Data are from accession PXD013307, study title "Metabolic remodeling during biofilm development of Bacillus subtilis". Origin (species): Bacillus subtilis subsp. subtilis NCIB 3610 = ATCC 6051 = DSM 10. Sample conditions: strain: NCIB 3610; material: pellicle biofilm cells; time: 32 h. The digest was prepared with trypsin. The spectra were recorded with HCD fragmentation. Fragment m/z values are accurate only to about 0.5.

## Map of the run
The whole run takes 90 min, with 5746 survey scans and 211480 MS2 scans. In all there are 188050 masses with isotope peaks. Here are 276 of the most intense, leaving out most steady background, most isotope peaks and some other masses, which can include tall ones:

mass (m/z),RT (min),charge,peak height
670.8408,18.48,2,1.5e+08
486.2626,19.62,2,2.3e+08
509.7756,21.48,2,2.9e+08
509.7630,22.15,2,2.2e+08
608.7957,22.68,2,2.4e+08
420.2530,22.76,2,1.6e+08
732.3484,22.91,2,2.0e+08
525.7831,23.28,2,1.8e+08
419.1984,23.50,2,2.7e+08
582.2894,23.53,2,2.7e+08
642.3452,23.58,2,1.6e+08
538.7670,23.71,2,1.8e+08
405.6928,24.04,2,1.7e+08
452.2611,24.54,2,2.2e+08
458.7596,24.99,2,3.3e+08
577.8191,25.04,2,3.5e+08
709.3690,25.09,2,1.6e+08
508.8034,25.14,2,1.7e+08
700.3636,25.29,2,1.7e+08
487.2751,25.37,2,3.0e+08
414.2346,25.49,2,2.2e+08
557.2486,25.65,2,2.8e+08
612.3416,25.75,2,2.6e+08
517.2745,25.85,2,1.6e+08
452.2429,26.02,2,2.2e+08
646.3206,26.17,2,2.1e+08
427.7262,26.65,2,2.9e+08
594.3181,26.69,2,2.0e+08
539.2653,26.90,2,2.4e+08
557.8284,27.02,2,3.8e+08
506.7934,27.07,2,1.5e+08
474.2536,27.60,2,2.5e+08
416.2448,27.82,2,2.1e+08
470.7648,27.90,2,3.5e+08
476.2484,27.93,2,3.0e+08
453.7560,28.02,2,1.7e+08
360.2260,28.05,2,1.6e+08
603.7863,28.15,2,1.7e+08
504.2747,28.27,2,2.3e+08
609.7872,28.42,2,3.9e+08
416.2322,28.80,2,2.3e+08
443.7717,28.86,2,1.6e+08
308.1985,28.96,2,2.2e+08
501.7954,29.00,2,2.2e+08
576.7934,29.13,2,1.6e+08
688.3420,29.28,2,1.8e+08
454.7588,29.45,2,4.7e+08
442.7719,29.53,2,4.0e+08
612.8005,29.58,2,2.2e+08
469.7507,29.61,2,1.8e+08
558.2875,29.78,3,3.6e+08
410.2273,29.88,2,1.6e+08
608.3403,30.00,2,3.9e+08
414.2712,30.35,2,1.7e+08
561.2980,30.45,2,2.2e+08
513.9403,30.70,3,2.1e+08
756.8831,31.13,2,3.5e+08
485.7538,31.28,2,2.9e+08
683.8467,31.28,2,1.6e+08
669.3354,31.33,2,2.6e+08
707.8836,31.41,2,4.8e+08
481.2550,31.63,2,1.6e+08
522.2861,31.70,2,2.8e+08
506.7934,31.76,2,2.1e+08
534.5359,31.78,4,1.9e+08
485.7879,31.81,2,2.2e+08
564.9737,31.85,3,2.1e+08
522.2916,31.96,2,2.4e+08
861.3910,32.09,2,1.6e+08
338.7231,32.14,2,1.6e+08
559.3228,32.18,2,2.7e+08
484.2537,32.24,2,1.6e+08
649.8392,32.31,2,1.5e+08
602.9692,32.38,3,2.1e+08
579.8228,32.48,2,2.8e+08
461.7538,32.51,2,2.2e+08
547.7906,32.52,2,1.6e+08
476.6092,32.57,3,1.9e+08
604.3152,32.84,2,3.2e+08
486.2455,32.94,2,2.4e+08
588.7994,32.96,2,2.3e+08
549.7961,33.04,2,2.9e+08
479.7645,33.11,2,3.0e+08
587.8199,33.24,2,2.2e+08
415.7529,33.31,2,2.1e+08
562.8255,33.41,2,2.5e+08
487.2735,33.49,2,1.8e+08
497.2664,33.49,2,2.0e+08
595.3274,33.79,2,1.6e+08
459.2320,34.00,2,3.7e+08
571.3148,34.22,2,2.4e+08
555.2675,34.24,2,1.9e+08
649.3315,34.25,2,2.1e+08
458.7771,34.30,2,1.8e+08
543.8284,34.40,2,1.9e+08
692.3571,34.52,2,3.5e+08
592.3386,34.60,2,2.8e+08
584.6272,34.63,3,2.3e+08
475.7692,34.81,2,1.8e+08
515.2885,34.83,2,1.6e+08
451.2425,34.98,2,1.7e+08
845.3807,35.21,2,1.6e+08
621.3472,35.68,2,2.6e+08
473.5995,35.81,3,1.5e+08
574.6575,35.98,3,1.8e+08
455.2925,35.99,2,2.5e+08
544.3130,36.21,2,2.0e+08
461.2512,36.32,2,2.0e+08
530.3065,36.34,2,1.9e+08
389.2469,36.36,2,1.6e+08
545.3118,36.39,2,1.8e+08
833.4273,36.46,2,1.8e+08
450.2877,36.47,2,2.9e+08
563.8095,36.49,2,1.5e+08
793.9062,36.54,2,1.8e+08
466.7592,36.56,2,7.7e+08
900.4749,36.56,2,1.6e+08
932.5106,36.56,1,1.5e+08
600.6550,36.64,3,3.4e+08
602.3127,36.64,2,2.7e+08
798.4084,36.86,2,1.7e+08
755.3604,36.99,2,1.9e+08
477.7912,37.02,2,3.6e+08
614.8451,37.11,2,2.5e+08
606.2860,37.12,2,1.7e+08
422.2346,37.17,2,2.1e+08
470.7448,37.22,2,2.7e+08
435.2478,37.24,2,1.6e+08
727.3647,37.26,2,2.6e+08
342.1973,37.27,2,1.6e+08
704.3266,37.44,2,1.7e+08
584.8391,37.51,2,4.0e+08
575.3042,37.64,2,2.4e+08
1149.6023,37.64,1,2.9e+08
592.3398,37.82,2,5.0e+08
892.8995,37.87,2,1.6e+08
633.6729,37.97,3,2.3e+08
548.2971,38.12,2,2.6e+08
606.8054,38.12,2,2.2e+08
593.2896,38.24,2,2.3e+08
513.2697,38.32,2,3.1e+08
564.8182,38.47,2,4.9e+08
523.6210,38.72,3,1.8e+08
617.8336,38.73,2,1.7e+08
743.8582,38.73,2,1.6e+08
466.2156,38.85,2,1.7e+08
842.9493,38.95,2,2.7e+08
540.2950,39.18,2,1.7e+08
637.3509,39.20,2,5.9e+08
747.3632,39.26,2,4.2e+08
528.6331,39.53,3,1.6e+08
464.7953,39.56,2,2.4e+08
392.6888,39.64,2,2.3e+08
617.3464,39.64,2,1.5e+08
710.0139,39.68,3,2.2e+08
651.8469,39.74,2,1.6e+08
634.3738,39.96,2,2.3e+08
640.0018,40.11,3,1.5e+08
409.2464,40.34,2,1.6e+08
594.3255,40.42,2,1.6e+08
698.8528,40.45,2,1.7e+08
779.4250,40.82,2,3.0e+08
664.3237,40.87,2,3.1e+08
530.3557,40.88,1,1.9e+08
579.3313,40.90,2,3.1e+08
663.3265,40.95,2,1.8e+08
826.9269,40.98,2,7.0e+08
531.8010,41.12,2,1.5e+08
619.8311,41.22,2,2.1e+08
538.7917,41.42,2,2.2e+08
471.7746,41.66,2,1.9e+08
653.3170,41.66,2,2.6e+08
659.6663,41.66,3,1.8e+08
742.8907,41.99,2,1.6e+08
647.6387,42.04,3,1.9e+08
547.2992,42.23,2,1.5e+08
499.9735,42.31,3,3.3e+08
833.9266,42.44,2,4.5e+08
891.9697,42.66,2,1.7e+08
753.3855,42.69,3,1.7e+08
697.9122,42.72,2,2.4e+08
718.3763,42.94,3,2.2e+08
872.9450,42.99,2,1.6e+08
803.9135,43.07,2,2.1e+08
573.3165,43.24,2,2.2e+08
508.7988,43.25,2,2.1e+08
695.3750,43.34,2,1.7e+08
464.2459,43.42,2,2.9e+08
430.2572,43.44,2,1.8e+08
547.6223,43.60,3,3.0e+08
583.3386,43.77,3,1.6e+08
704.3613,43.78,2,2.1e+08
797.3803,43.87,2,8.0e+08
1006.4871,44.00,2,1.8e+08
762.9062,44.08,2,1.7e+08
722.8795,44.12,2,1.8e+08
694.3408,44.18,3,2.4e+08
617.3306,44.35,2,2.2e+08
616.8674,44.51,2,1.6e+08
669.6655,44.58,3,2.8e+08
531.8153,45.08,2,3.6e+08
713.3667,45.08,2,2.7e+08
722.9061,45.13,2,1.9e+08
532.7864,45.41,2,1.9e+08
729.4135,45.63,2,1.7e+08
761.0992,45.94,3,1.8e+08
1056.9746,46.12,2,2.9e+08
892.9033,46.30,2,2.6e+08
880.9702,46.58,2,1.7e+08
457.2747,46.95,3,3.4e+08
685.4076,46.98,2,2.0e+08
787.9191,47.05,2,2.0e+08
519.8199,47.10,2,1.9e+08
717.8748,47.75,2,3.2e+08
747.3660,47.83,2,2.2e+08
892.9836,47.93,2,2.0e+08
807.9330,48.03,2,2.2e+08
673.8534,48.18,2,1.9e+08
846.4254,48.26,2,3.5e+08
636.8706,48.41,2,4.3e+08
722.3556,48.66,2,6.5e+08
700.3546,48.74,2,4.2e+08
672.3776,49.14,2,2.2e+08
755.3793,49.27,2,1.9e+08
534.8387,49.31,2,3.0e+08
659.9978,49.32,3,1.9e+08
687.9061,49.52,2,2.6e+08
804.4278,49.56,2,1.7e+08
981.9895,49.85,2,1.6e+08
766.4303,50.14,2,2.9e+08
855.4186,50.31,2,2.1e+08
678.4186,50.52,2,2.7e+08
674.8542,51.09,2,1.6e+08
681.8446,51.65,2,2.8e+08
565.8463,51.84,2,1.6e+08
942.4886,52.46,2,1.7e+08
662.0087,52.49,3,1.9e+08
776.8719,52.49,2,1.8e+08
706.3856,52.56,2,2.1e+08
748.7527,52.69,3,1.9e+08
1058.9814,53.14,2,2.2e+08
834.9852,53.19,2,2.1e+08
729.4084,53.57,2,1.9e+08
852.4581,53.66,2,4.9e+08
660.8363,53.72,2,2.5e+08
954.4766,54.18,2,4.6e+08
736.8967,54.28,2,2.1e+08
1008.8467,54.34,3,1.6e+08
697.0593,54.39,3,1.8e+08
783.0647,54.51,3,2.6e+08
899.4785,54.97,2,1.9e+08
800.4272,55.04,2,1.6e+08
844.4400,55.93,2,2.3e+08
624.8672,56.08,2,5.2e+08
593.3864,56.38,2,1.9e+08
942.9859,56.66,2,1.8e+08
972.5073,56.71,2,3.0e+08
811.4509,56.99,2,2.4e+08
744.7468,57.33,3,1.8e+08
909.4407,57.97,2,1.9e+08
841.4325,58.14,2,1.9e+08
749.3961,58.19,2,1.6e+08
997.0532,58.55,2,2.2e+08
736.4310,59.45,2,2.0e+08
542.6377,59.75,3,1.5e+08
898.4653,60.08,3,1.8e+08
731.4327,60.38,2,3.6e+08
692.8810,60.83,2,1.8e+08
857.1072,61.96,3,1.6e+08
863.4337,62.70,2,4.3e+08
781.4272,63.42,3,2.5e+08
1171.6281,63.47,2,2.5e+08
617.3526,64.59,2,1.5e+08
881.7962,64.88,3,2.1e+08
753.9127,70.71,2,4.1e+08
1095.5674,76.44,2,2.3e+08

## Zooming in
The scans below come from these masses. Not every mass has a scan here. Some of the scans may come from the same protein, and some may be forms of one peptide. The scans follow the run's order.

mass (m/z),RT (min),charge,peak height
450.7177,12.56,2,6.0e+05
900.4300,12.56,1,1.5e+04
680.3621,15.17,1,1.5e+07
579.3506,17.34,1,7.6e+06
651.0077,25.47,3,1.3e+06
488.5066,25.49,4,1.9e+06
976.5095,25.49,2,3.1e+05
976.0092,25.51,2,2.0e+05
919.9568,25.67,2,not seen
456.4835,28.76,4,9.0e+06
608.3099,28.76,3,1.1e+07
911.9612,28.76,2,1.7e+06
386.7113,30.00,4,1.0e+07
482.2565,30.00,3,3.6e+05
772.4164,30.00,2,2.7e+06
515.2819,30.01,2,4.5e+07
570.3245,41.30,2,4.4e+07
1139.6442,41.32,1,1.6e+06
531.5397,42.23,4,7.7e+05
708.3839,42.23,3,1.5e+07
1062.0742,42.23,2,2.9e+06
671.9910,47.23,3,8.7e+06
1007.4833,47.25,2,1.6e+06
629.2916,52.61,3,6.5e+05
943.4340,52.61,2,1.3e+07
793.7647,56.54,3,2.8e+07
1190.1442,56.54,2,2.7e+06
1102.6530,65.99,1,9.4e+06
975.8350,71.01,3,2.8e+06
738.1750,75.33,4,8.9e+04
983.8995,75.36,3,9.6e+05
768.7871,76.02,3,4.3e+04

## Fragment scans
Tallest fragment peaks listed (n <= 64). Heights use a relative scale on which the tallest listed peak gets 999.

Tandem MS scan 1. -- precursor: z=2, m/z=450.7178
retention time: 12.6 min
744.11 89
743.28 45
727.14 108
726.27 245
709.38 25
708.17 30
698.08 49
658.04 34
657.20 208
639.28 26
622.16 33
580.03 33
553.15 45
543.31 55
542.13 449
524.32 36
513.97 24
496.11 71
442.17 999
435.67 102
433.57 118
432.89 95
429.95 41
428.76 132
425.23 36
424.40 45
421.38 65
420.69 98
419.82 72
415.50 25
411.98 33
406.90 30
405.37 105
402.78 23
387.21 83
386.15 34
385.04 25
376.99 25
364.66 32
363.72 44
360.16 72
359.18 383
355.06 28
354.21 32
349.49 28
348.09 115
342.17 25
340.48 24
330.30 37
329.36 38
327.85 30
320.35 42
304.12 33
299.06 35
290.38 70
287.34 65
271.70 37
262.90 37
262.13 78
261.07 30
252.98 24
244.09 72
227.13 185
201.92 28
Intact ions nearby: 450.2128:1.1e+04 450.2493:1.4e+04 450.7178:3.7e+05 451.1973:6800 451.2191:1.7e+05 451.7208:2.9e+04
Annotation: y2 +ER (304.12) | y3 +T (405.37) | y4 +H (542.13) | y5 +D (657.20) | b2 +SR (244.09) | b3 +D (359.18) | b4 +H (496.11) | b6 +TE (726.27) | y3-18 (387.21) | y5-18 (639.28) | b2-17 (227.13) | b3-17 (342.17) | b6-18 (708.17) | b3 iso1 (360.16) | y4 iso1 (543.31) | y5 iso1 (658.04) | b6 iso1 (727.14)
Proposed peptide: SRDHTER
Est. probability: 0.99
Alternative assignments: none in contention

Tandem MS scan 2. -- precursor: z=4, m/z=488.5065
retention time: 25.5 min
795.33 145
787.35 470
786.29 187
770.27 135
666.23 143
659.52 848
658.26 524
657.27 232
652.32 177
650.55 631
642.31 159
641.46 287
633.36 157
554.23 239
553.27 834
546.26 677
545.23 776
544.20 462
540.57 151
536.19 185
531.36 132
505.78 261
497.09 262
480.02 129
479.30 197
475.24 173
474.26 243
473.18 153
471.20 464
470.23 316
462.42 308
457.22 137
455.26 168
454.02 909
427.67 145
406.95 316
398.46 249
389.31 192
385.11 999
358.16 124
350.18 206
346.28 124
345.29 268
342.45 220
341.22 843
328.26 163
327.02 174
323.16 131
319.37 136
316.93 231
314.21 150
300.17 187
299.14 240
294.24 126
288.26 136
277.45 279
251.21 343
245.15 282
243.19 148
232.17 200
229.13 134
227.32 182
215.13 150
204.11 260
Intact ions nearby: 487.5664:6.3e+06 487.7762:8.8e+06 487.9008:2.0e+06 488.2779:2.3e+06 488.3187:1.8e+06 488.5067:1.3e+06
Annotation: y2 +GK (204.11) | y3 +H (341.22) | y4 +I (454.02) | y6 +VV (652.32) | y9^2 +SSD (471.20) | b6 (666.23) | b7 +E (795.33) | b12^2 (650.55) | y3-18 (323.16) | b3-18 (299.14) | a2 (232.17) | b8^2 or y9-18^2 (462.42) | b9^2 or y10-18^2 (505.78) | y5 or b5 (553.27)
Proposed peptide: KMGVHIEQSSSDVVIHGK
Est. probability: 0.99
Alternative assignments: none in contention

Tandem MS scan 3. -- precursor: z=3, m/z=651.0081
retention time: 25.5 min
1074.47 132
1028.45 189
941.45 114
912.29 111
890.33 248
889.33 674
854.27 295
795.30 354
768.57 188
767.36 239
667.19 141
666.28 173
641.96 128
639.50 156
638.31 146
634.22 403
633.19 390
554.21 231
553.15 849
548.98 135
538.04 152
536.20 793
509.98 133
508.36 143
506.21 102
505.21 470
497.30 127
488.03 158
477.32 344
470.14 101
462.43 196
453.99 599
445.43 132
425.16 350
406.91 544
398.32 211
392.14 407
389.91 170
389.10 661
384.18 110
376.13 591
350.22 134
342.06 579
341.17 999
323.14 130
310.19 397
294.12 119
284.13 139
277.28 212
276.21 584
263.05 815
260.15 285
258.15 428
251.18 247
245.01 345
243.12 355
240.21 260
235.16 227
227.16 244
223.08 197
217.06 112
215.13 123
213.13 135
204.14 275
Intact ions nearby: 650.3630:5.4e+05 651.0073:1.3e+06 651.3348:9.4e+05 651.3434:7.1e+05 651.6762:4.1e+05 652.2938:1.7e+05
The same neutral mass as scan 2, at another charge and at about the same time. The peaks in common include scan 2's b6, b7, y2, y3 and y4.
Annotation: y2 +GK (204.14) | y3 +H (341.17) | y4 +I (453.99) | y7 +DVV (767.36) | y7^2 (384.18) | y8 +S (854.27) | y9 +S (941.45) | y10 +S (1028.45) | y17^2 (912.29) | b2 +KM (260.15) | b6 (666.28) | b7 +E (795.30) | b7^2 (398.32) | y3-18 (323.14) | a6 (638.31) | b8^2 or y9-18^2 (462.43) | y5 or b5 (553.15) | y6-18 or y12-18^2 (634.22)
Proposed peptide: KMGVHIEQSSSDVVIHGK
Est. probability: 0.99
Alternative assignments: none in contention

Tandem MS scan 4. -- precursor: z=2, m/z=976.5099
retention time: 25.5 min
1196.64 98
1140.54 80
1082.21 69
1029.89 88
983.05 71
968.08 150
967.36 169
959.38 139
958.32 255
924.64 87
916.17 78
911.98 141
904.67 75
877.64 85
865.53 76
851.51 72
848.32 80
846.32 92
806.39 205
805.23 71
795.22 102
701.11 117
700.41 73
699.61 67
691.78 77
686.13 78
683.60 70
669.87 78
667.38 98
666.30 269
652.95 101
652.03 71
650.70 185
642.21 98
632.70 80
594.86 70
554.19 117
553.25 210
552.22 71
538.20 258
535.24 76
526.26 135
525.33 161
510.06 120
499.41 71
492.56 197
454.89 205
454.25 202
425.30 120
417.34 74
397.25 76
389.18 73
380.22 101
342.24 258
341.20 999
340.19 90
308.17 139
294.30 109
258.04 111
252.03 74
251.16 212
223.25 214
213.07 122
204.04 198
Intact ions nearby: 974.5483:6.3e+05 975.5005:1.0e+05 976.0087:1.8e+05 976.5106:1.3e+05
Annotation: y2 +GK (204.04) | y3 +H (341.20) | y4 +I (454.25) | y16^2 (846.32) | y17^2 +M (911.98) | b6 (666.30) | b7 +E (795.22) | a5 (525.33) | b5 or y5 (553.25) | b6 iso1 (667.38)
Proposed peptide: KMGVHIEQSSSDVVIHGK as its M+1 isotope
Est. probability: 0.98
Alternative assignments: none in contention

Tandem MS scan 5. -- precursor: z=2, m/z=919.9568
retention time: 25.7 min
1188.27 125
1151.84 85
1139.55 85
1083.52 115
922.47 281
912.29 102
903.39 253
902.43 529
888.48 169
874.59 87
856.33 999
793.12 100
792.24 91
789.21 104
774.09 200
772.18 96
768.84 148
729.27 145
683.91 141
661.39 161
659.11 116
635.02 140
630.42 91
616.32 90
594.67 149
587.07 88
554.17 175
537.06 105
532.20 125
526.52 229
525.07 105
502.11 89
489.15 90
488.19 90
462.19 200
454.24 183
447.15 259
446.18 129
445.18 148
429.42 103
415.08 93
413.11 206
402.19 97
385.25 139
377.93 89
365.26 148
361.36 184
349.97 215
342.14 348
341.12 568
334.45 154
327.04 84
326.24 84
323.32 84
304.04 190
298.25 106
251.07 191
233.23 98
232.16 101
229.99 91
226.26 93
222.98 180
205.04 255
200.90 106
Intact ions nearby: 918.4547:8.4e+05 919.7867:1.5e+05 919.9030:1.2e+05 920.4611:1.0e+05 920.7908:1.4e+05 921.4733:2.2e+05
Compared with scan 2, the neutral mass is about 112.10 Da lighter. Shared peaks include that scan's y3 and y4. Shifted by that mass: scan 2's b6 to 554.17 (b5 here).
Annotation: y3 +HGK (341.12) | y4 +I (454.24) | b2 +M[+15.9949]G (205.04) | b3 +V (304.04) | b5 +HI (554.17) | y11-17 (1139.55) | a4 (413.11)
Proposed peptide: M[+15.9949]GVHIEQSSSDVVIHGK
Est. probability: 0.90
Alternative assignments: none in contention

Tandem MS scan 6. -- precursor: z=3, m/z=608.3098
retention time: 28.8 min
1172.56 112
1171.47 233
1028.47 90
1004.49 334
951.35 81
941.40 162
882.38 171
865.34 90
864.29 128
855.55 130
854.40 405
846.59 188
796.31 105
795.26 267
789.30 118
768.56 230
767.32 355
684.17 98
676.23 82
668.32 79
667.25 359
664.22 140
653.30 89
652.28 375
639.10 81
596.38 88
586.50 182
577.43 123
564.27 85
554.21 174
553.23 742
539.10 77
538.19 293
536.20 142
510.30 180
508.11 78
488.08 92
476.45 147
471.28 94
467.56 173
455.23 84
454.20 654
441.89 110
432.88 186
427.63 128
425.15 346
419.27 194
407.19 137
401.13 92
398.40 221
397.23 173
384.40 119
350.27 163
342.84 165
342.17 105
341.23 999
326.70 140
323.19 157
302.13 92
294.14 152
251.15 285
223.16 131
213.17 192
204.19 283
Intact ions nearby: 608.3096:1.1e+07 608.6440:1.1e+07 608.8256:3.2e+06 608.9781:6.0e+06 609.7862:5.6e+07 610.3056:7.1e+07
Relative to scan 5, the neutral mass is about 15.99 Da lighter. Shared peaks include scan 5's y3 and y4. Shifted by that mass: scan 5's b5 to 538.19.
Annotation: y3 +HGK (341.23) | y4 +I (454.20) | y5 +V (553.23) | y6 +V (652.28) | y6^2 (326.70) | y7 +D (767.32) | y8 +S (854.40) | y8^2 (427.63) | y9 +S (941.40) | y9^2 (471.28) | y10 +S (1028.47) | y16^2 (846.59) | b4 (425.15) | b4^2 (213.17) | b5 +I (538.19) | b6 +E (667.25) | b7 +Q (795.26) | b7^2 (398.40) | b8 +S (882.38) | b8^2 (441.89) | b11 +SSD (1171.47) | b11^2 (586.50) | y5-17 (536.20) | b8-18 (864.29) | b9-18 (951.35) | b13-18^2 (676.23) | y2 or b4-18^2 (204.19) | y4 iso1 (455.23) | b5 iso1 (539.10) | y5 iso1 (554.21) | y6 iso1 (653.30) | b6 iso1 (668.32) | b7 iso1 (796.31) | y8 iso1 (855.55) | b8-18 iso1 (865.34) | b11 iso1 (1172.56)
Proposed peptide: MGVHIEQSSSDVVIHGK
Est. probability: 0.99
Alternative assignments: none in contention

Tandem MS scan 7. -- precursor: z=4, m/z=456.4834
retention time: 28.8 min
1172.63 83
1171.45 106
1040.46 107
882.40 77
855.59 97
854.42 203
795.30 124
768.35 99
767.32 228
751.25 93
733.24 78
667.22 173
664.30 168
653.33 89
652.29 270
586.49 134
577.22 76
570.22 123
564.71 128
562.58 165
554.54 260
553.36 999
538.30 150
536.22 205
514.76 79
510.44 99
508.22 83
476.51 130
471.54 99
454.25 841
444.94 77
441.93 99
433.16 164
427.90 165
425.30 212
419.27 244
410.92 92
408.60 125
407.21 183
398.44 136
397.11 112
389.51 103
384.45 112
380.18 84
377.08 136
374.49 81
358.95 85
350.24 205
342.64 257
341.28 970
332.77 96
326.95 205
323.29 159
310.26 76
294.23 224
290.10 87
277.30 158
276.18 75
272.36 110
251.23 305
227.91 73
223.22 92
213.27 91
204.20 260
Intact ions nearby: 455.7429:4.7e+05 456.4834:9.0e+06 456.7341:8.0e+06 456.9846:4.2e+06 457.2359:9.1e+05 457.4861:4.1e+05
Same neutral mass as scan 6, at another charge and at about the same time. Shared peaks include that scan's y4, y5, y6, y6^2, y7, y8, y8^2 and y9^2.
Annotation: y2 +GK (204.20) | y3 +H (341.28) | y4 +I (454.25) | y4^2 (227.91) | y5 +V (553.36) | y5^2 (277.30) | y6 +V (652.29) | y6^2 (326.95) | y7 +D (767.32) | y7^2 (384.45) | y8 +S (854.42) | y8^2 (427.90) | y9^2 +S (471.54) | y10^2 +S (514.76) | b4 (425.30) | b4^2 (213.27) | b5 +I (538.30) | b6 +E (667.22) | b7 +Q (795.30) | b7^2 (398.44) | b8 +S (882.40) | b8^2 (441.93) | b11 +SSD (1171.45) | b11^2 (586.49) | y5-17 (536.22) | b4-18 (407.21) | b11-18^2 (577.22) | y5 iso1 (554.54) | y6 iso1 (653.33) | y8 iso1 (855.59) | b11 iso1 (1172.63)
Proposed peptide: MGVHIEQSSSDVVIHGK
Est. probability: 0.99
Alternative assignments: none in contention

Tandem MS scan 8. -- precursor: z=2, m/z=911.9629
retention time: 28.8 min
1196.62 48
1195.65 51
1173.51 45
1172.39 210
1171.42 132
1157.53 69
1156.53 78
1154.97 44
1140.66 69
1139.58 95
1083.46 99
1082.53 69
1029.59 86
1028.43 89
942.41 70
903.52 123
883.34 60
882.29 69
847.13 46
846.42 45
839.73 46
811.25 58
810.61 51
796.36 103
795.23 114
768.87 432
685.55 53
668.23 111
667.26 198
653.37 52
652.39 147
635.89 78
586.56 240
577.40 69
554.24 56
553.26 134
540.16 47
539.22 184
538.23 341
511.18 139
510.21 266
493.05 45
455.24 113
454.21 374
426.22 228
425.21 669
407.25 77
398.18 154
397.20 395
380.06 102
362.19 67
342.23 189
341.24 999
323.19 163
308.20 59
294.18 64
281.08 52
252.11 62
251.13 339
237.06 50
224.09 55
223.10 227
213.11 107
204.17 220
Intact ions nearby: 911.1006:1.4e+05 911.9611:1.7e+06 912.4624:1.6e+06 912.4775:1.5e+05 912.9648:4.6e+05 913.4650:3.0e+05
Same neutral mass as scan 6, at another charge and at about the same time. The peaks in common include scan 6's b8, b11, y3, y4, y5, y6, y10 and y16^2.
Annotation: y2 +GK (204.17) | y3 +H (341.24) | y4 +I (454.21) | y5 +V (553.26) | y6 +V (652.39) | y10 (1028.43) | y11 +Q (1156.53) | y14^2 +HIE (768.87) | y16^2 +GV (846.42) | b4 (425.21) | b5 +I (538.23) | b6 +E (667.26) | b7 +Q (795.23) | b8 +S (882.29) | b11 +SSD (1171.42) | y3-18 (323.19) | y11-17 (1139.58) | b4-18 (407.25) | a4 (397.20) | a5 (510.21) | b4 iso1 (426.22) | y4 iso1 (455.24) | y5 iso1 (554.24) | y6 iso1 (653.37) | b6 iso1 (668.23) | y11-17 iso1 (1140.66) | y11 iso1 (1157.53)
Proposed peptide: MGVHIEQSSSDVVIHGK
Est. probability: 0.99
Alternative assignments: none in contention

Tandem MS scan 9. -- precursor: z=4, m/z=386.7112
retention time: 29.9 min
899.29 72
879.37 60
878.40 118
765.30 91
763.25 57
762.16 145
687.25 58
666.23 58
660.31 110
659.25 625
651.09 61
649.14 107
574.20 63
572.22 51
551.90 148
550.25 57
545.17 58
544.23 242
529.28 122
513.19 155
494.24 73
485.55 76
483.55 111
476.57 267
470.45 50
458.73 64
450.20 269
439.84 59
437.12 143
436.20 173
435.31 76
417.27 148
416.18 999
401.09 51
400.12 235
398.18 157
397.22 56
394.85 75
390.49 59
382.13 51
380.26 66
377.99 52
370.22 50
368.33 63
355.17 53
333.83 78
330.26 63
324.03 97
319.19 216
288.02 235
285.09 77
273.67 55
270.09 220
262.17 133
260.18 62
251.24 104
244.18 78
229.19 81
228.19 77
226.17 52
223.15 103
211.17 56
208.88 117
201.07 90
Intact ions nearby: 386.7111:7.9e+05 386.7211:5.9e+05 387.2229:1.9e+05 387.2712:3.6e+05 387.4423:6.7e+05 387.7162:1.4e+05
Annotation: y2 +DK (262.17) | y3 +G (319.19) | y4 +P (416.18) | y4^2 (208.88) | y5 +I (529.28) | y9^2 (483.55) | y10^2 +H (551.90) | y12^2 +TL (659.25) | b2 +VQ (228.19) | b7 (765.30) | b8 +I (878.40) | y2-18 (244.18) | y4-18 (398.18) | b2-17 (211.17) | y4 iso1 (417.27) | b8 iso1 (879.37)
Proposed peptide: VQTLHGEIHIPGDK
Est. probability: 0.99
Alternative assignments: none in contention

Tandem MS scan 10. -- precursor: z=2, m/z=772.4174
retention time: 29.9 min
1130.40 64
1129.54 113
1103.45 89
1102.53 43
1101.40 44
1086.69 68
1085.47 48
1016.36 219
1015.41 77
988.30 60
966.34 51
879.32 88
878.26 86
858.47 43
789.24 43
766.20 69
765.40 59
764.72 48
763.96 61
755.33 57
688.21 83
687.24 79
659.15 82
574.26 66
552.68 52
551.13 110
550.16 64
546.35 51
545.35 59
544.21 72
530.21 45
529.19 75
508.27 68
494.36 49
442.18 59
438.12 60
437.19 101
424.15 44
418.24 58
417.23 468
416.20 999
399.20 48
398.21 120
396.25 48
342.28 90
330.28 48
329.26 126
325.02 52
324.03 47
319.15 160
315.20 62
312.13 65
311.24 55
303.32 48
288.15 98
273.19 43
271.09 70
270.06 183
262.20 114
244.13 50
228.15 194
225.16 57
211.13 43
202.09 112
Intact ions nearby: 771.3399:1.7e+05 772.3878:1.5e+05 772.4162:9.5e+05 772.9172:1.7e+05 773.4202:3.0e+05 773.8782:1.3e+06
The same neutral mass as scan 9, at another charge and at about the same time. The peaks in common include scan 9's b2, b7, b8, y2, y3, y4, y5 and y12^2.
Annotation: y2 +DK (262.20) | y3 +G (319.15) | y4 +P (416.20) | y5 +I (529.19) | y12^2 (659.15) | b2 +VQ (228.15) | b3 +T (329.26) | b4 +L (442.18) | b7 +HGE (765.40) | b8 +I (878.26) | b9 +H (1015.41) | y2-18 (244.13) | y4-18 (398.21) | y10-17 (1085.47) | b2-17 (211.13) | b3-18 (311.24) | b3-17 (312.13) | b4-18 (424.15)
Proposed peptide: VQTLHGEIHIPGDK
Est. probability: 0.99
Alternative assignments: none in contention

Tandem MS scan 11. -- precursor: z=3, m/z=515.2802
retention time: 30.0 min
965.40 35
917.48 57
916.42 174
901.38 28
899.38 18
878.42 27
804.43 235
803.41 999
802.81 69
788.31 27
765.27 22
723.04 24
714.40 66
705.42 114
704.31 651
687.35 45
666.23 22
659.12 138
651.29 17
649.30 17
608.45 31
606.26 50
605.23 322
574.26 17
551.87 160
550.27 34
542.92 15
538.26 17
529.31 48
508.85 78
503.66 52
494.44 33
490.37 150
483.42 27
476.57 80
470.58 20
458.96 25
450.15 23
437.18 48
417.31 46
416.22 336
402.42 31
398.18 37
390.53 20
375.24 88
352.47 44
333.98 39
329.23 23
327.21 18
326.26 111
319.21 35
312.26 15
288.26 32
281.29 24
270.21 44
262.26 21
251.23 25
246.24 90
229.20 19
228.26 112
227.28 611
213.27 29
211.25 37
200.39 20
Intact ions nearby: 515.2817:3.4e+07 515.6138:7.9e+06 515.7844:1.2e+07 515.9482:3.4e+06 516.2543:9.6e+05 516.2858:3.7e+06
The same neutral mass as scan 10, at another charge and at about the same time. Shared peaks include scan 10's b3, b7, b8, y2, y3, y4, y5 and y12^2.
Annotation: y2 +DK (262.26) | y3 +G (319.21) | y4 +P (416.22) | y5 +I (529.31) | y6 +H (666.23) | y9 +GEI (965.40) | y9^2 (483.42) | y10^2 +H (551.87) | y12^2 +TL (659.12) | y13^2 +Q (723.04) | b3 +VQT (329.23) | b7 (765.27) | b8 +I (878.42) | y4-18 (398.18) | y4 iso1 (417.31)
Proposed peptide: VQTLHGEIHIPGDK
Est. probability: 0.99
Alternative assignments: none in contention

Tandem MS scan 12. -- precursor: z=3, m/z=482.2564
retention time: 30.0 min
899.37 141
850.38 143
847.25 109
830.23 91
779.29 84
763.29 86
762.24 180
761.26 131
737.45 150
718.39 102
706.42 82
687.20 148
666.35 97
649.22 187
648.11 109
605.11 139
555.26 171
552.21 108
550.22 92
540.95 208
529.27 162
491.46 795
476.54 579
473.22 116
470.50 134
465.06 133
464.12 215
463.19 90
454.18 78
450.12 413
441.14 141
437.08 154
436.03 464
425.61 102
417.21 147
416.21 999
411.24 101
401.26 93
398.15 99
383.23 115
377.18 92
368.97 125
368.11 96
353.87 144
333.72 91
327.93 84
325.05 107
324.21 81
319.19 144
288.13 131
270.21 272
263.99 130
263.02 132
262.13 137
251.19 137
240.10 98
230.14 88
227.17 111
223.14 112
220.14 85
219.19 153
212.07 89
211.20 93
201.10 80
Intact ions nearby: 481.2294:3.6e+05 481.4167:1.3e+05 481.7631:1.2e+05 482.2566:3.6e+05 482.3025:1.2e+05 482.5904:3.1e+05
Relative to scan 9, this peptide measures about 99.07 Da lighter. The two peak together, so the shorter may have broken off the longer in the ion source. Shared peaks include that scan's y2, y3, y4 and y5.
Annotation: y2 +DK (262.13) | y3 +G (319.19) | y4 +P (416.21) | y5 +I (529.27) | b2 +QT (230.14) | b4-17 (463.19) | y6^2 or b6^2 (333.72) | b8-18^2 or b8-17^2 (450.12) | y6 or b6 (666.35) | y7 or b7 (779.29) | parent-18^3 (476.54) | y4 iso1 (417.21)
Proposed peptide: QTLHGEIHIPGDK
Est. probability: 0.99
Alternative assignments: none in contention

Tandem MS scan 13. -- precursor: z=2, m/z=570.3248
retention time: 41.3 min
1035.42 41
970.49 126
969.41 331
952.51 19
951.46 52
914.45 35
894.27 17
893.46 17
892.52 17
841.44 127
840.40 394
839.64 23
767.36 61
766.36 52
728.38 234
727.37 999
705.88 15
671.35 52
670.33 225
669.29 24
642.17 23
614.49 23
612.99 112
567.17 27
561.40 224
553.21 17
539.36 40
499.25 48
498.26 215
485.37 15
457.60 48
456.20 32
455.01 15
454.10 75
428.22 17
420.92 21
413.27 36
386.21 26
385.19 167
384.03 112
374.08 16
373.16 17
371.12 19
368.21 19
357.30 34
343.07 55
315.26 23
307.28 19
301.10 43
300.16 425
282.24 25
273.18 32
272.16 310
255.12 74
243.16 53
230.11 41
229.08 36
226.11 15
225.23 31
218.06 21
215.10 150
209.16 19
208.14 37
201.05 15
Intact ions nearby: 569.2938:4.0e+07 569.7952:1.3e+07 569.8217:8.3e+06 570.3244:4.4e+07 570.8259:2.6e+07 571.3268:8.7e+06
Annotation: y2 +PR (272.16) | y3 +I (385.19) | y4 +I (498.26) | y6 +GD (670.33) | y7 +G (727.37) | y8 +I (840.40) | y9 +E (969.41) | b3 +AVE (300.16) | b4 +I (413.27) | b7 +GGD (642.17) | y2-17 (255.12) | y9-18 (951.46) | parent-18^2 (561.40) | y3 iso1 (386.21) | y6 iso1 (671.35) | y7 iso1 (728.38) | y8 iso1 (841.44) | y9 iso1 (970.49)
Proposed peptide: AVEIGGDIIPR
Est. probability: 0.99
Alternative assignments: none in contention

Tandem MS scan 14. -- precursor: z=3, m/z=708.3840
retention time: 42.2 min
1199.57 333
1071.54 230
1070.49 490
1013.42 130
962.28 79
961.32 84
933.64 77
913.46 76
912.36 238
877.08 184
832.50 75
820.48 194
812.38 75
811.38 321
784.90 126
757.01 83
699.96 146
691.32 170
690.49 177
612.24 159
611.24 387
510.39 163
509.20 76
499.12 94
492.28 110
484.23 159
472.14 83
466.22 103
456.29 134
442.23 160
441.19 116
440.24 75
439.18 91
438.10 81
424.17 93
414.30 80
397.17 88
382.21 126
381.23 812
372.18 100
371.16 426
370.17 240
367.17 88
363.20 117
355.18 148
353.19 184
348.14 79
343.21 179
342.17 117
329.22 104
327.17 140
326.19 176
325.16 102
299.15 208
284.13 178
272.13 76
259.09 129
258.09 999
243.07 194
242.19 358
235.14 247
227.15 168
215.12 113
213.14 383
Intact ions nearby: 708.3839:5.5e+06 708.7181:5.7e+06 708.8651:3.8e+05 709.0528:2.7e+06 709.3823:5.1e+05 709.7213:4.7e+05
Annotation: y2 +HK (284.13) | y3 +P (381.23) | y5 +TE (611.24) | y7 +TV (811.38) | y8 +T (912.36) | y9 +T (1013.42) | y10 +G (1070.49) | y11 +E (1199.57) | y13^2 +QA (699.96) | y15^2 +GL (784.90) | y16^2 +A (820.48) | y17^2 +L (877.08) | y18^2 +L (933.64) | b3 +SAV (258.09) | b4 +L (371.16) | b5 +L (484.23) | b16^2 (757.01) | b4-18 (353.19) | b5-18 (466.22) | a4 (343.21) | a5 (456.29) | y3-18 or b8^2 (363.20) | b4 iso1 (372.18) | y3 iso1 (382.21) | y7 iso1 (812.38) | y8 iso1 (913.46) | y10 iso1 (1071.54)
Proposed peptide: SAVLLAGLQAEGTTTVTEPHK
Est. probability: 0.99
Alternative assignments: none in contention

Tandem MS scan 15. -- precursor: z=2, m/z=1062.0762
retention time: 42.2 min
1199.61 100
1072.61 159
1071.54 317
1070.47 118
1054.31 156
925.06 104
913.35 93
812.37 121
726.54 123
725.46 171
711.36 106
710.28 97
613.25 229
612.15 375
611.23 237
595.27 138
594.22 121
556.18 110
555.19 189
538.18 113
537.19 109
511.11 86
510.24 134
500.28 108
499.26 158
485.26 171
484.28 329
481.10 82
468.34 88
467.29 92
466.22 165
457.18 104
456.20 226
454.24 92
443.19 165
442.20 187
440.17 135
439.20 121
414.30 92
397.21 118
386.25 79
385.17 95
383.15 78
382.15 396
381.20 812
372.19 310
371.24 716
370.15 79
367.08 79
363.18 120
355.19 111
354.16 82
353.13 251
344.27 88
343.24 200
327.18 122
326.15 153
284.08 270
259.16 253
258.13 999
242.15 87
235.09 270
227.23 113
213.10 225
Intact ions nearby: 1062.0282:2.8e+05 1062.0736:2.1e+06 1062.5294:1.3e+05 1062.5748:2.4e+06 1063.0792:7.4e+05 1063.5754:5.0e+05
Same neutral mass as scan 14, at another charge and at about the same time. Recurring here: that scan's b3, b4, b5, y2, y3, y5, y10 and y11.
Annotation: y2 +HK (284.08) | y3 +P (381.20) | y4 +E (510.24) | y5 +T (611.23) | y6 +V (710.28) | y10 (1070.47) | y11 +E (1199.61) | b3 +SAV (258.13) | b4 +L (371.24) | b5 +L (484.28) | b6 +A (555.19) | b7 +G (612.15) | b8 +L (725.46) | y3-18 (363.18) | b4-18 (353.13) | b5-18 (466.22) | a4 (343.24) | a5 (456.20) | y5-17 or b7-18 (594.22) | b4-18 iso1 (354.16)
Proposed peptide: SAVLLAGLQAEGTTTVTEPHK
Est. probability: 0.99
Alternative assignments: none in contention

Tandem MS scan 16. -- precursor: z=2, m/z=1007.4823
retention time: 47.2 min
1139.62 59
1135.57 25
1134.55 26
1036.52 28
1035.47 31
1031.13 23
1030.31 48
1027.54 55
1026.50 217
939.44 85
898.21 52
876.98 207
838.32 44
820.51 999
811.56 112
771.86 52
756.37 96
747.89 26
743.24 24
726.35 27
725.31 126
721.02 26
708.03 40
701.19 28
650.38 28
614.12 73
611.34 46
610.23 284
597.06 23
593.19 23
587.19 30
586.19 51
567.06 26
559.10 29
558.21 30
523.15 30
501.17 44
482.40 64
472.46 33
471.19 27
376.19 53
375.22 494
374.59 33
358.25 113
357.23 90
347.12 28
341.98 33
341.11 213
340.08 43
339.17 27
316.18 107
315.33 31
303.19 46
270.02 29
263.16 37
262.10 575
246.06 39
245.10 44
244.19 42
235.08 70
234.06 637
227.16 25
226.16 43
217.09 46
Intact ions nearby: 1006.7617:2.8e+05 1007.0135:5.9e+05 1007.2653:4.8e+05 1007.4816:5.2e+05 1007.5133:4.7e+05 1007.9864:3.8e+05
Annotation: y2 +RK (303.19) | y4 +C[+57.0215]F (610.23) | y5 +D (725.31) | y6 +I (838.32) | y7 +T (939.44) | y8 +S (1026.50) | y9 +L (1139.62) | y10^2 +C[+57.0215] (650.38) | y13^2 +GAD (771.86) | y14^2 +P (820.51) | y15^2 +L (876.98) | b2 +NF (262.10) | b3 +L (375.22) | y4-17 (593.19) | y14-18^2 (811.56) | b2-18 (244.19) | b2-17 (245.10) | b3-18 (357.23) | b3-17 (358.25) | a2 (234.06) | a3 (347.12) | a5 (501.17) | b3 iso1 (376.19) | y4 iso1 (611.34) | y5 iso1 (726.35) | y8 iso1 (1027.54)
Proposed peptide: NFLPGADC[+57.0215]LSTIDC[+57.0215]FRK
Est. probability: 0.99
Alternative assignments: none in contention

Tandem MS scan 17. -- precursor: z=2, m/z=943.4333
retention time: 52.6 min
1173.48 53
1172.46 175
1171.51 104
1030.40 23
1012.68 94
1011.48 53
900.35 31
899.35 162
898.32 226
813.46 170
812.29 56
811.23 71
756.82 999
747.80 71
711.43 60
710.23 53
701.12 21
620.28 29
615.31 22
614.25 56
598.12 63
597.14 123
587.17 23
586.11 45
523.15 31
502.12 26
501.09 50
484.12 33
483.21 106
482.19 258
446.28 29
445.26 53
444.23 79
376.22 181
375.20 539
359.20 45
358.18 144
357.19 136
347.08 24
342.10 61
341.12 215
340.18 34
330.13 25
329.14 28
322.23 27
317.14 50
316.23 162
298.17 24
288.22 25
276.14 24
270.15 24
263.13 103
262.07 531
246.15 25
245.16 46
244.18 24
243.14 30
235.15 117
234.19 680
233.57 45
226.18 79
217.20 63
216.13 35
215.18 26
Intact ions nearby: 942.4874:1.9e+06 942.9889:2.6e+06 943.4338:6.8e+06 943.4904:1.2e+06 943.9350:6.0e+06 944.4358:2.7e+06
Against scan 16, this peptide measures about 128.10 Da lighter. Recurring here: that scan's b2 and b3. Moved by the same mass: scan 16's y4 to 482.19 (y3 here), y5 to 597.14 (y4 here), y6 to 710.23 (y5 here), y7 to 811.23 (y6 here), y8 to 898.32 (y7 here).
Annotation: y2 +FR (322.23) | y3 +C[+57.0215] (482.19) | y4 +D (597.14) | y5 +I (710.23) | y6 +T (811.23) | y7 +S (898.32) | y8 +L (1011.48) | y9 +C[+57.0215] (1171.51) | y13^2 (756.82) | b2 +NF (262.07) | b3 +L (375.20) | b2-17 (245.16) | b3-18 (357.19) | b3-17 (358.18) | a2 (234.19) | a3 (347.08) | a4 (444.23) | b3-17 iso1 (359.20) | b3 iso1 (376.22) | y3 iso1 (483.21) | y4 iso1 (598.12) | y7 iso1 (899.35)
Proposed peptide: NFLPGADC[+57.0215]LSTIDC[+57.0215]FR
Est. probability: 0.99
Alternative assignments: none in contention

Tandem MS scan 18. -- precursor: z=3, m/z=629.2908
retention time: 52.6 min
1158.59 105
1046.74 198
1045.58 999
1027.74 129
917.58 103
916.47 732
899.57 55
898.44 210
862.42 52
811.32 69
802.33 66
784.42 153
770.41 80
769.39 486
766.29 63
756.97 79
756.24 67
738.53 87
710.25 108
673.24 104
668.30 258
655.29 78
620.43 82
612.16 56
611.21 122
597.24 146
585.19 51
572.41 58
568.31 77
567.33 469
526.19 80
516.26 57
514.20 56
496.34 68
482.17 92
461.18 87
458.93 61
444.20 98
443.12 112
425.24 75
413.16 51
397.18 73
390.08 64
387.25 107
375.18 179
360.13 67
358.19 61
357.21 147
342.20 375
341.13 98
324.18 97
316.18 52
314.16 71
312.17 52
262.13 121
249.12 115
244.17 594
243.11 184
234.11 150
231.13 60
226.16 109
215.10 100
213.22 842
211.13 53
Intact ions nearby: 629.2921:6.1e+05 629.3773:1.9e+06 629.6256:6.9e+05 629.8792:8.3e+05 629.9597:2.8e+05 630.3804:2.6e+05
Same neutral mass as scan 17, in a different charge state and at about the same time. Recurring here: that scan's b2, b3, y3, y4, y5, y6 and y7.
Annotation: y3 +C[+57.0215]FR (482.17) | y4 +D (597.24) | y5 +I (710.25) | y6 +T (811.32) | y7 +S (898.44) | y13^2 (756.24) | b2 +NF (262.13) | b3 +L (375.18) | b2-18 (244.17) | b3-18 (357.21) | a2 (234.11) | y7 iso1 (899.57)
Proposed peptide: NFLPGADC[+57.0215]LSTIDC[+57.0215]FR
Est. probability: 0.90
Alternative assignments: none in contention

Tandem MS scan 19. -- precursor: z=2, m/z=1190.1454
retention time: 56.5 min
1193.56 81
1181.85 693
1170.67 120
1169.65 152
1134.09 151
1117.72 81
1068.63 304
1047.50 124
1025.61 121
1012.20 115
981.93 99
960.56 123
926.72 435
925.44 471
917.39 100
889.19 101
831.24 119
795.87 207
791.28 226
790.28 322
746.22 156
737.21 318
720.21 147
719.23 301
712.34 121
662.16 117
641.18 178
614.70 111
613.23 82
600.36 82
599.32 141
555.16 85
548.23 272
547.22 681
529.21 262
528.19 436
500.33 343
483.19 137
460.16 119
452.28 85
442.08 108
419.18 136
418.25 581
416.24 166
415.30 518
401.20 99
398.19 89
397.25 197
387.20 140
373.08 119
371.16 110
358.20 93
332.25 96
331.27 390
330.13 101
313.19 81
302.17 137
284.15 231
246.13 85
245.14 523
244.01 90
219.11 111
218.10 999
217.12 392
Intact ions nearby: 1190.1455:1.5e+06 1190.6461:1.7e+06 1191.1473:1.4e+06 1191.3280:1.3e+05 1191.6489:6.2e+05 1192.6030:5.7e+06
Annotation: y2 +AK (218.10) | y3 +I (331.27) | y4 +S (418.25) | y5 +E (547.22) | y6 +D (662.16) | y7 +G (719.23) | y8 +A (790.28) | y10 +AV (960.56) | y11 +S (1047.50) | y18^2 (926.72) | b2 +LM (245.14) | b3 +L (358.20) | b4 +G (415.30) | b5 +I (528.19) | b6 +L (641.18) | b7 +A (712.34) | b9 +GR (925.44) | b11 +PF (1169.65) | y3-18 (313.19) | y4-17 (401.20) | a2 (217.12) | a3 (330.13) | a4 (387.20) | a6 (613.23) | b4 iso1 (416.24) | y4 iso1 (419.18) | y5 iso1 (548.23) | y7 iso1 (720.21) | b11 iso1 (1170.67)
Proposed peptide: LMLGILAGRPFYSAVAGDESIAK
Est. probability: 0.99
Alternative assignments: none in contention

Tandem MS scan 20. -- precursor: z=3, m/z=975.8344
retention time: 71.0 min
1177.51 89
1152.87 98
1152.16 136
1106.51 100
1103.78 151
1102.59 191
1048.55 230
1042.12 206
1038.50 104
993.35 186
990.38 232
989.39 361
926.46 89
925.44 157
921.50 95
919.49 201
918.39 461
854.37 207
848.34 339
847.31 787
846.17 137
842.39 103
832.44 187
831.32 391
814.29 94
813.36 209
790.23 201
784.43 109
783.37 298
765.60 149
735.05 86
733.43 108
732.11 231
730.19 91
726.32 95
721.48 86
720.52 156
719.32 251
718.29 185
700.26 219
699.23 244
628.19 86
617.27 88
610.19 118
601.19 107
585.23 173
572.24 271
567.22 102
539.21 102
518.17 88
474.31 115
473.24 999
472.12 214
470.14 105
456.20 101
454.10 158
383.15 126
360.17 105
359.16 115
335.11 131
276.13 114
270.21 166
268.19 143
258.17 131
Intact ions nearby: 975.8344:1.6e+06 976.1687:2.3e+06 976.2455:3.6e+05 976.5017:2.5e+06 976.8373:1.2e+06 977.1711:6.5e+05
Annotation: y4 (473.24) | y5 +V (572.24) | y6 +M[+15.9949] (719.32) | y7 +A (790.23) | y8 +G (847.31) | y9 +A (918.39) | y10 +A (989.39) | y11 +L (1102.59) | b5 (472.12) | b6 +I (585.23) | b8 +FV (831.32) | b16^2 (765.60) | b24^2 (1177.51) | b5-18 (454.10) | b6-18 (567.22) | a3 (258.17) | y16^2 or b8-18 (813.36) | y4 iso1 (474.31) | b8 iso1 (832.44) | y8 iso1 (848.34) | y9 iso1 (919.49) | y10 iso1 (990.38) | y11 iso1 (1103.78)
Proposed peptide: LTAADIFVPGDISSAAFFLAAGAM[+15.9949]VPNSR
Est. probability: 0.99
Alternative assignments: none in contention

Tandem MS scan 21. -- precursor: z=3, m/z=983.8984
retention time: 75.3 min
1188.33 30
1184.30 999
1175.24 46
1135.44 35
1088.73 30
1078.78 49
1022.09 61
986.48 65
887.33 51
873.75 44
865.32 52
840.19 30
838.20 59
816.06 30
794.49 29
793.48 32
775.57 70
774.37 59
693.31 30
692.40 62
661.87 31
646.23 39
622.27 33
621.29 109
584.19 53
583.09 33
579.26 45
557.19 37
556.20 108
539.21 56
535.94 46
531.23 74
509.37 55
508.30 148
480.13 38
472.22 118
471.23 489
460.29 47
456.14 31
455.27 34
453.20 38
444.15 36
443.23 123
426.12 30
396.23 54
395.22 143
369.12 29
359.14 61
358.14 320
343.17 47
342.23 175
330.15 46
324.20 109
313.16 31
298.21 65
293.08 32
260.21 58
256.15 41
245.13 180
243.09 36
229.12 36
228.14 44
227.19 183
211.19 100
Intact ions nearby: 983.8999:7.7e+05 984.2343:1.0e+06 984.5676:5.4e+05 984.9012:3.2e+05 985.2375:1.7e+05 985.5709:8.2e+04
Annotation: y2 +LK (260.21) | y4 +AE (460.29) | y5 +A (531.23) | y6 +D (646.23) | y7 +K (774.37) | y20^2 (1022.09) | y21^2 +I (1078.78) | b2 +LI (227.19) | b3 +D (342.23) | b4 +E (471.23) | b21^2 (1088.73) | b3-18 (324.20) | b4-18 (453.20) | y4-17 or a4 (443.23) | b4 iso1 (472.22)
Proposed peptide: LIDEIPIIALLATQAEGTTVIKDAAELK
Est. probability: 0.99
Alternative assignments: none in contention

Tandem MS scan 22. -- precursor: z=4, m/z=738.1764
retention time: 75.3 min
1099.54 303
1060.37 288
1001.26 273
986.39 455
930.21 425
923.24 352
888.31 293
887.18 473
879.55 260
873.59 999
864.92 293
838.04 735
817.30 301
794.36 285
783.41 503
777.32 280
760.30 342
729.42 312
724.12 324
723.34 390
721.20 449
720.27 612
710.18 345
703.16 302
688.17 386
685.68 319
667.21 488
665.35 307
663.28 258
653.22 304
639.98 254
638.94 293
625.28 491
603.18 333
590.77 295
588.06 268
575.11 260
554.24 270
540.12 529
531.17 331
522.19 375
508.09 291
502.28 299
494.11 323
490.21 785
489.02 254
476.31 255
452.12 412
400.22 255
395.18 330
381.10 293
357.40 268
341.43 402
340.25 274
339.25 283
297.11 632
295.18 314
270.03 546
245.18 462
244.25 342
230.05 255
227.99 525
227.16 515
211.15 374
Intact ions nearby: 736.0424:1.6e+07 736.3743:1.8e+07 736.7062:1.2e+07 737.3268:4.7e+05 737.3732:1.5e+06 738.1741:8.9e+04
Annotation: y5 (531.17) | y8 +IKD (887.18) | y9 +V (986.39) | y14^2 (723.34) | y16^2 +TQ (838.04) | y17^2 +A (873.59) | y18^2 +L (930.21) | b2 +LI (227.16) | b7 (794.36) | b6-18 (663.28) | y8 iso1 (888.31)
Proposed peptide: LIDEIPIIALLATQAEGTTVIKDAAELK
Est. probability: 0.90
Alternative assignments: none in contention

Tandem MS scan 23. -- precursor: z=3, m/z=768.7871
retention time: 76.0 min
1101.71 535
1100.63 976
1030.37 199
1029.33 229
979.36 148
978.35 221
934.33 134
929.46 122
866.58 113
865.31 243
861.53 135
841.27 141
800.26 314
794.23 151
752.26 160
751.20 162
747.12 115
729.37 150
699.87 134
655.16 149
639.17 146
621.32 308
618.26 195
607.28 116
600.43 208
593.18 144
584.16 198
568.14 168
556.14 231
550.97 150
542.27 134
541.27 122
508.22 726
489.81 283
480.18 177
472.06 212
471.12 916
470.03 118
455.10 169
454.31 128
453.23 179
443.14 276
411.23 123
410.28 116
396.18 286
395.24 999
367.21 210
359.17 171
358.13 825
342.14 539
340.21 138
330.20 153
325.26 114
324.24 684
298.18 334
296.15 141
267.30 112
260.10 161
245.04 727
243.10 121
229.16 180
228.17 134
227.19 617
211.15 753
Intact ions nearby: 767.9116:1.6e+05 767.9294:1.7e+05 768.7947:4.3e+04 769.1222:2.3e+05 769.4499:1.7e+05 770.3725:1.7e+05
Annotation: y2 +IK (260.10) | y6 (618.26) | y10 (1029.33) | y11 +A (1100.63) | y11^2 (550.97) | y12^2 +L (607.28) | y14^2 +AL (699.87) | b2 +LI (227.19) | b3 +D (342.14) | b4 +E (471.12) | b5 +I (584.16) | b7 +PI (794.23) | b9 +IA (978.35) | y2-17 (243.10) | y7-18 (729.37) | y9-17 (929.46) | b4-18 (453.23) | y4-17 or a4 (443.14) | b4 iso1 (472.06) | b9 iso1 (979.36) | y11 iso1 (1101.71)
Proposed peptide: LIDEIPIIALLAT[-18.0106]QAEGTTVIK
Est. probability: 0.30
Alternative assignments: LIDEIPIIALLATQAEGT[-18.0106]TVIK (0.20); LIDEIPIIALLATQAEGTT[-18.0106]VIK (0.20); LIDEIPIIALLATQAE[-18.0106]GTTVIK (0.15)

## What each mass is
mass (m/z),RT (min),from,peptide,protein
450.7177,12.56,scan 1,SRDHTER,aroA
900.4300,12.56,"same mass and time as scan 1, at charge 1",SRDHTER,aroA
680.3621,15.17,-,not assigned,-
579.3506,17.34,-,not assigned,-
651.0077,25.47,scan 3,KMGVHIEQSSSDVVIHGK,aroA
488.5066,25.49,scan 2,KMGVHIEQSSSDVVIHGK,aroA
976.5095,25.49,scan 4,KMGVHIEQSSSDVVIHGK as its M+1 isotope,aroA
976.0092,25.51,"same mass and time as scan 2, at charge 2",KMGVHIEQSSSDVVIHGK,aroA
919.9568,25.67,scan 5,M[+15.9949]GVHIEQSSSDVVIHGK,aroA
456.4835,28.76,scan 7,MGVHIEQSSSDVVIHGK,aroA
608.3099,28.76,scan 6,MGVHIEQSSSDVVIHGK,aroA
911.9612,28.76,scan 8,MGVHIEQSSSDVVIHGK,aroA
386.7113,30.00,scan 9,VQTLHGEIHIPGDK,aroA
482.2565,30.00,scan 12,QTLHGEIHIPGDK,aroA
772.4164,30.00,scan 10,VQTLHGEIHIPGDK,aroA
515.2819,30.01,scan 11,VQTLHGEIHIPGDK,aroA
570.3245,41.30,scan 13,AVEIGGDIIPR,aroA
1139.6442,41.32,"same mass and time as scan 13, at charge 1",AVEIGGDIIPR,aroA
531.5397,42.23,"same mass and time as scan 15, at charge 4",SAVLLAGLQAEGTTTVTEPHK,aroA
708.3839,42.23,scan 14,SAVLLAGLQAEGTTTVTEPHK,aroA
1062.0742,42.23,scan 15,SAVLLAGLQAEGTTTVTEPHK,aroA
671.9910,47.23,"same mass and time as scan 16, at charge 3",NFLPGADC[+57.0215]LSTIDC[+57.0215]FRK,aroA
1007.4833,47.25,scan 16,NFLPGADC[+57.0215]LSTIDC[+57.0215]FRK,aroA
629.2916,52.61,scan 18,NFLPGADC[+57.0215]LSTIDC[+57.0215]FR,aroA
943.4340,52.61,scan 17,NFLPGADC[+57.0215]LSTIDC[+57.0215]FR,aroA
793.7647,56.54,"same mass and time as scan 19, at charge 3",LMLGILAGRPFYSAVAGDESIAK,aroA
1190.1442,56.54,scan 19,LMLGILAGRPFYSAVAGDESIAK,aroA
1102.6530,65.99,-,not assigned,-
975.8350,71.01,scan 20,LTAADIFVPGDISSAAFFLAAGAM[+15.9949]VPNSR,aroA
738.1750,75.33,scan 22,LIDEIPIIALLATQAEGTTVIKDAAELK,aroA
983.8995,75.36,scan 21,LIDEIPIIALLATQAEGTTVIKDAAELK,aroA
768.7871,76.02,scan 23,LIDEIPIIALLAT[-18.0106]QAEGTTVIK (site uncertain),aroA

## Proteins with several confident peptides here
- Scans 1, 2, 3, 4, 5, 6, 7, 8, 9, 10, 11, 12, 13, 14, 15, 16, 17, 18, 19, 20, 21, 22 and 23: 13 peptides of 3-phosphoshikimate 1-carboxyvinyltransferase (aroA, P20691). These scans cover residues 6-19, 40-73, 96-118, 169-196, 220-248 and 299-337 of its 428 residues.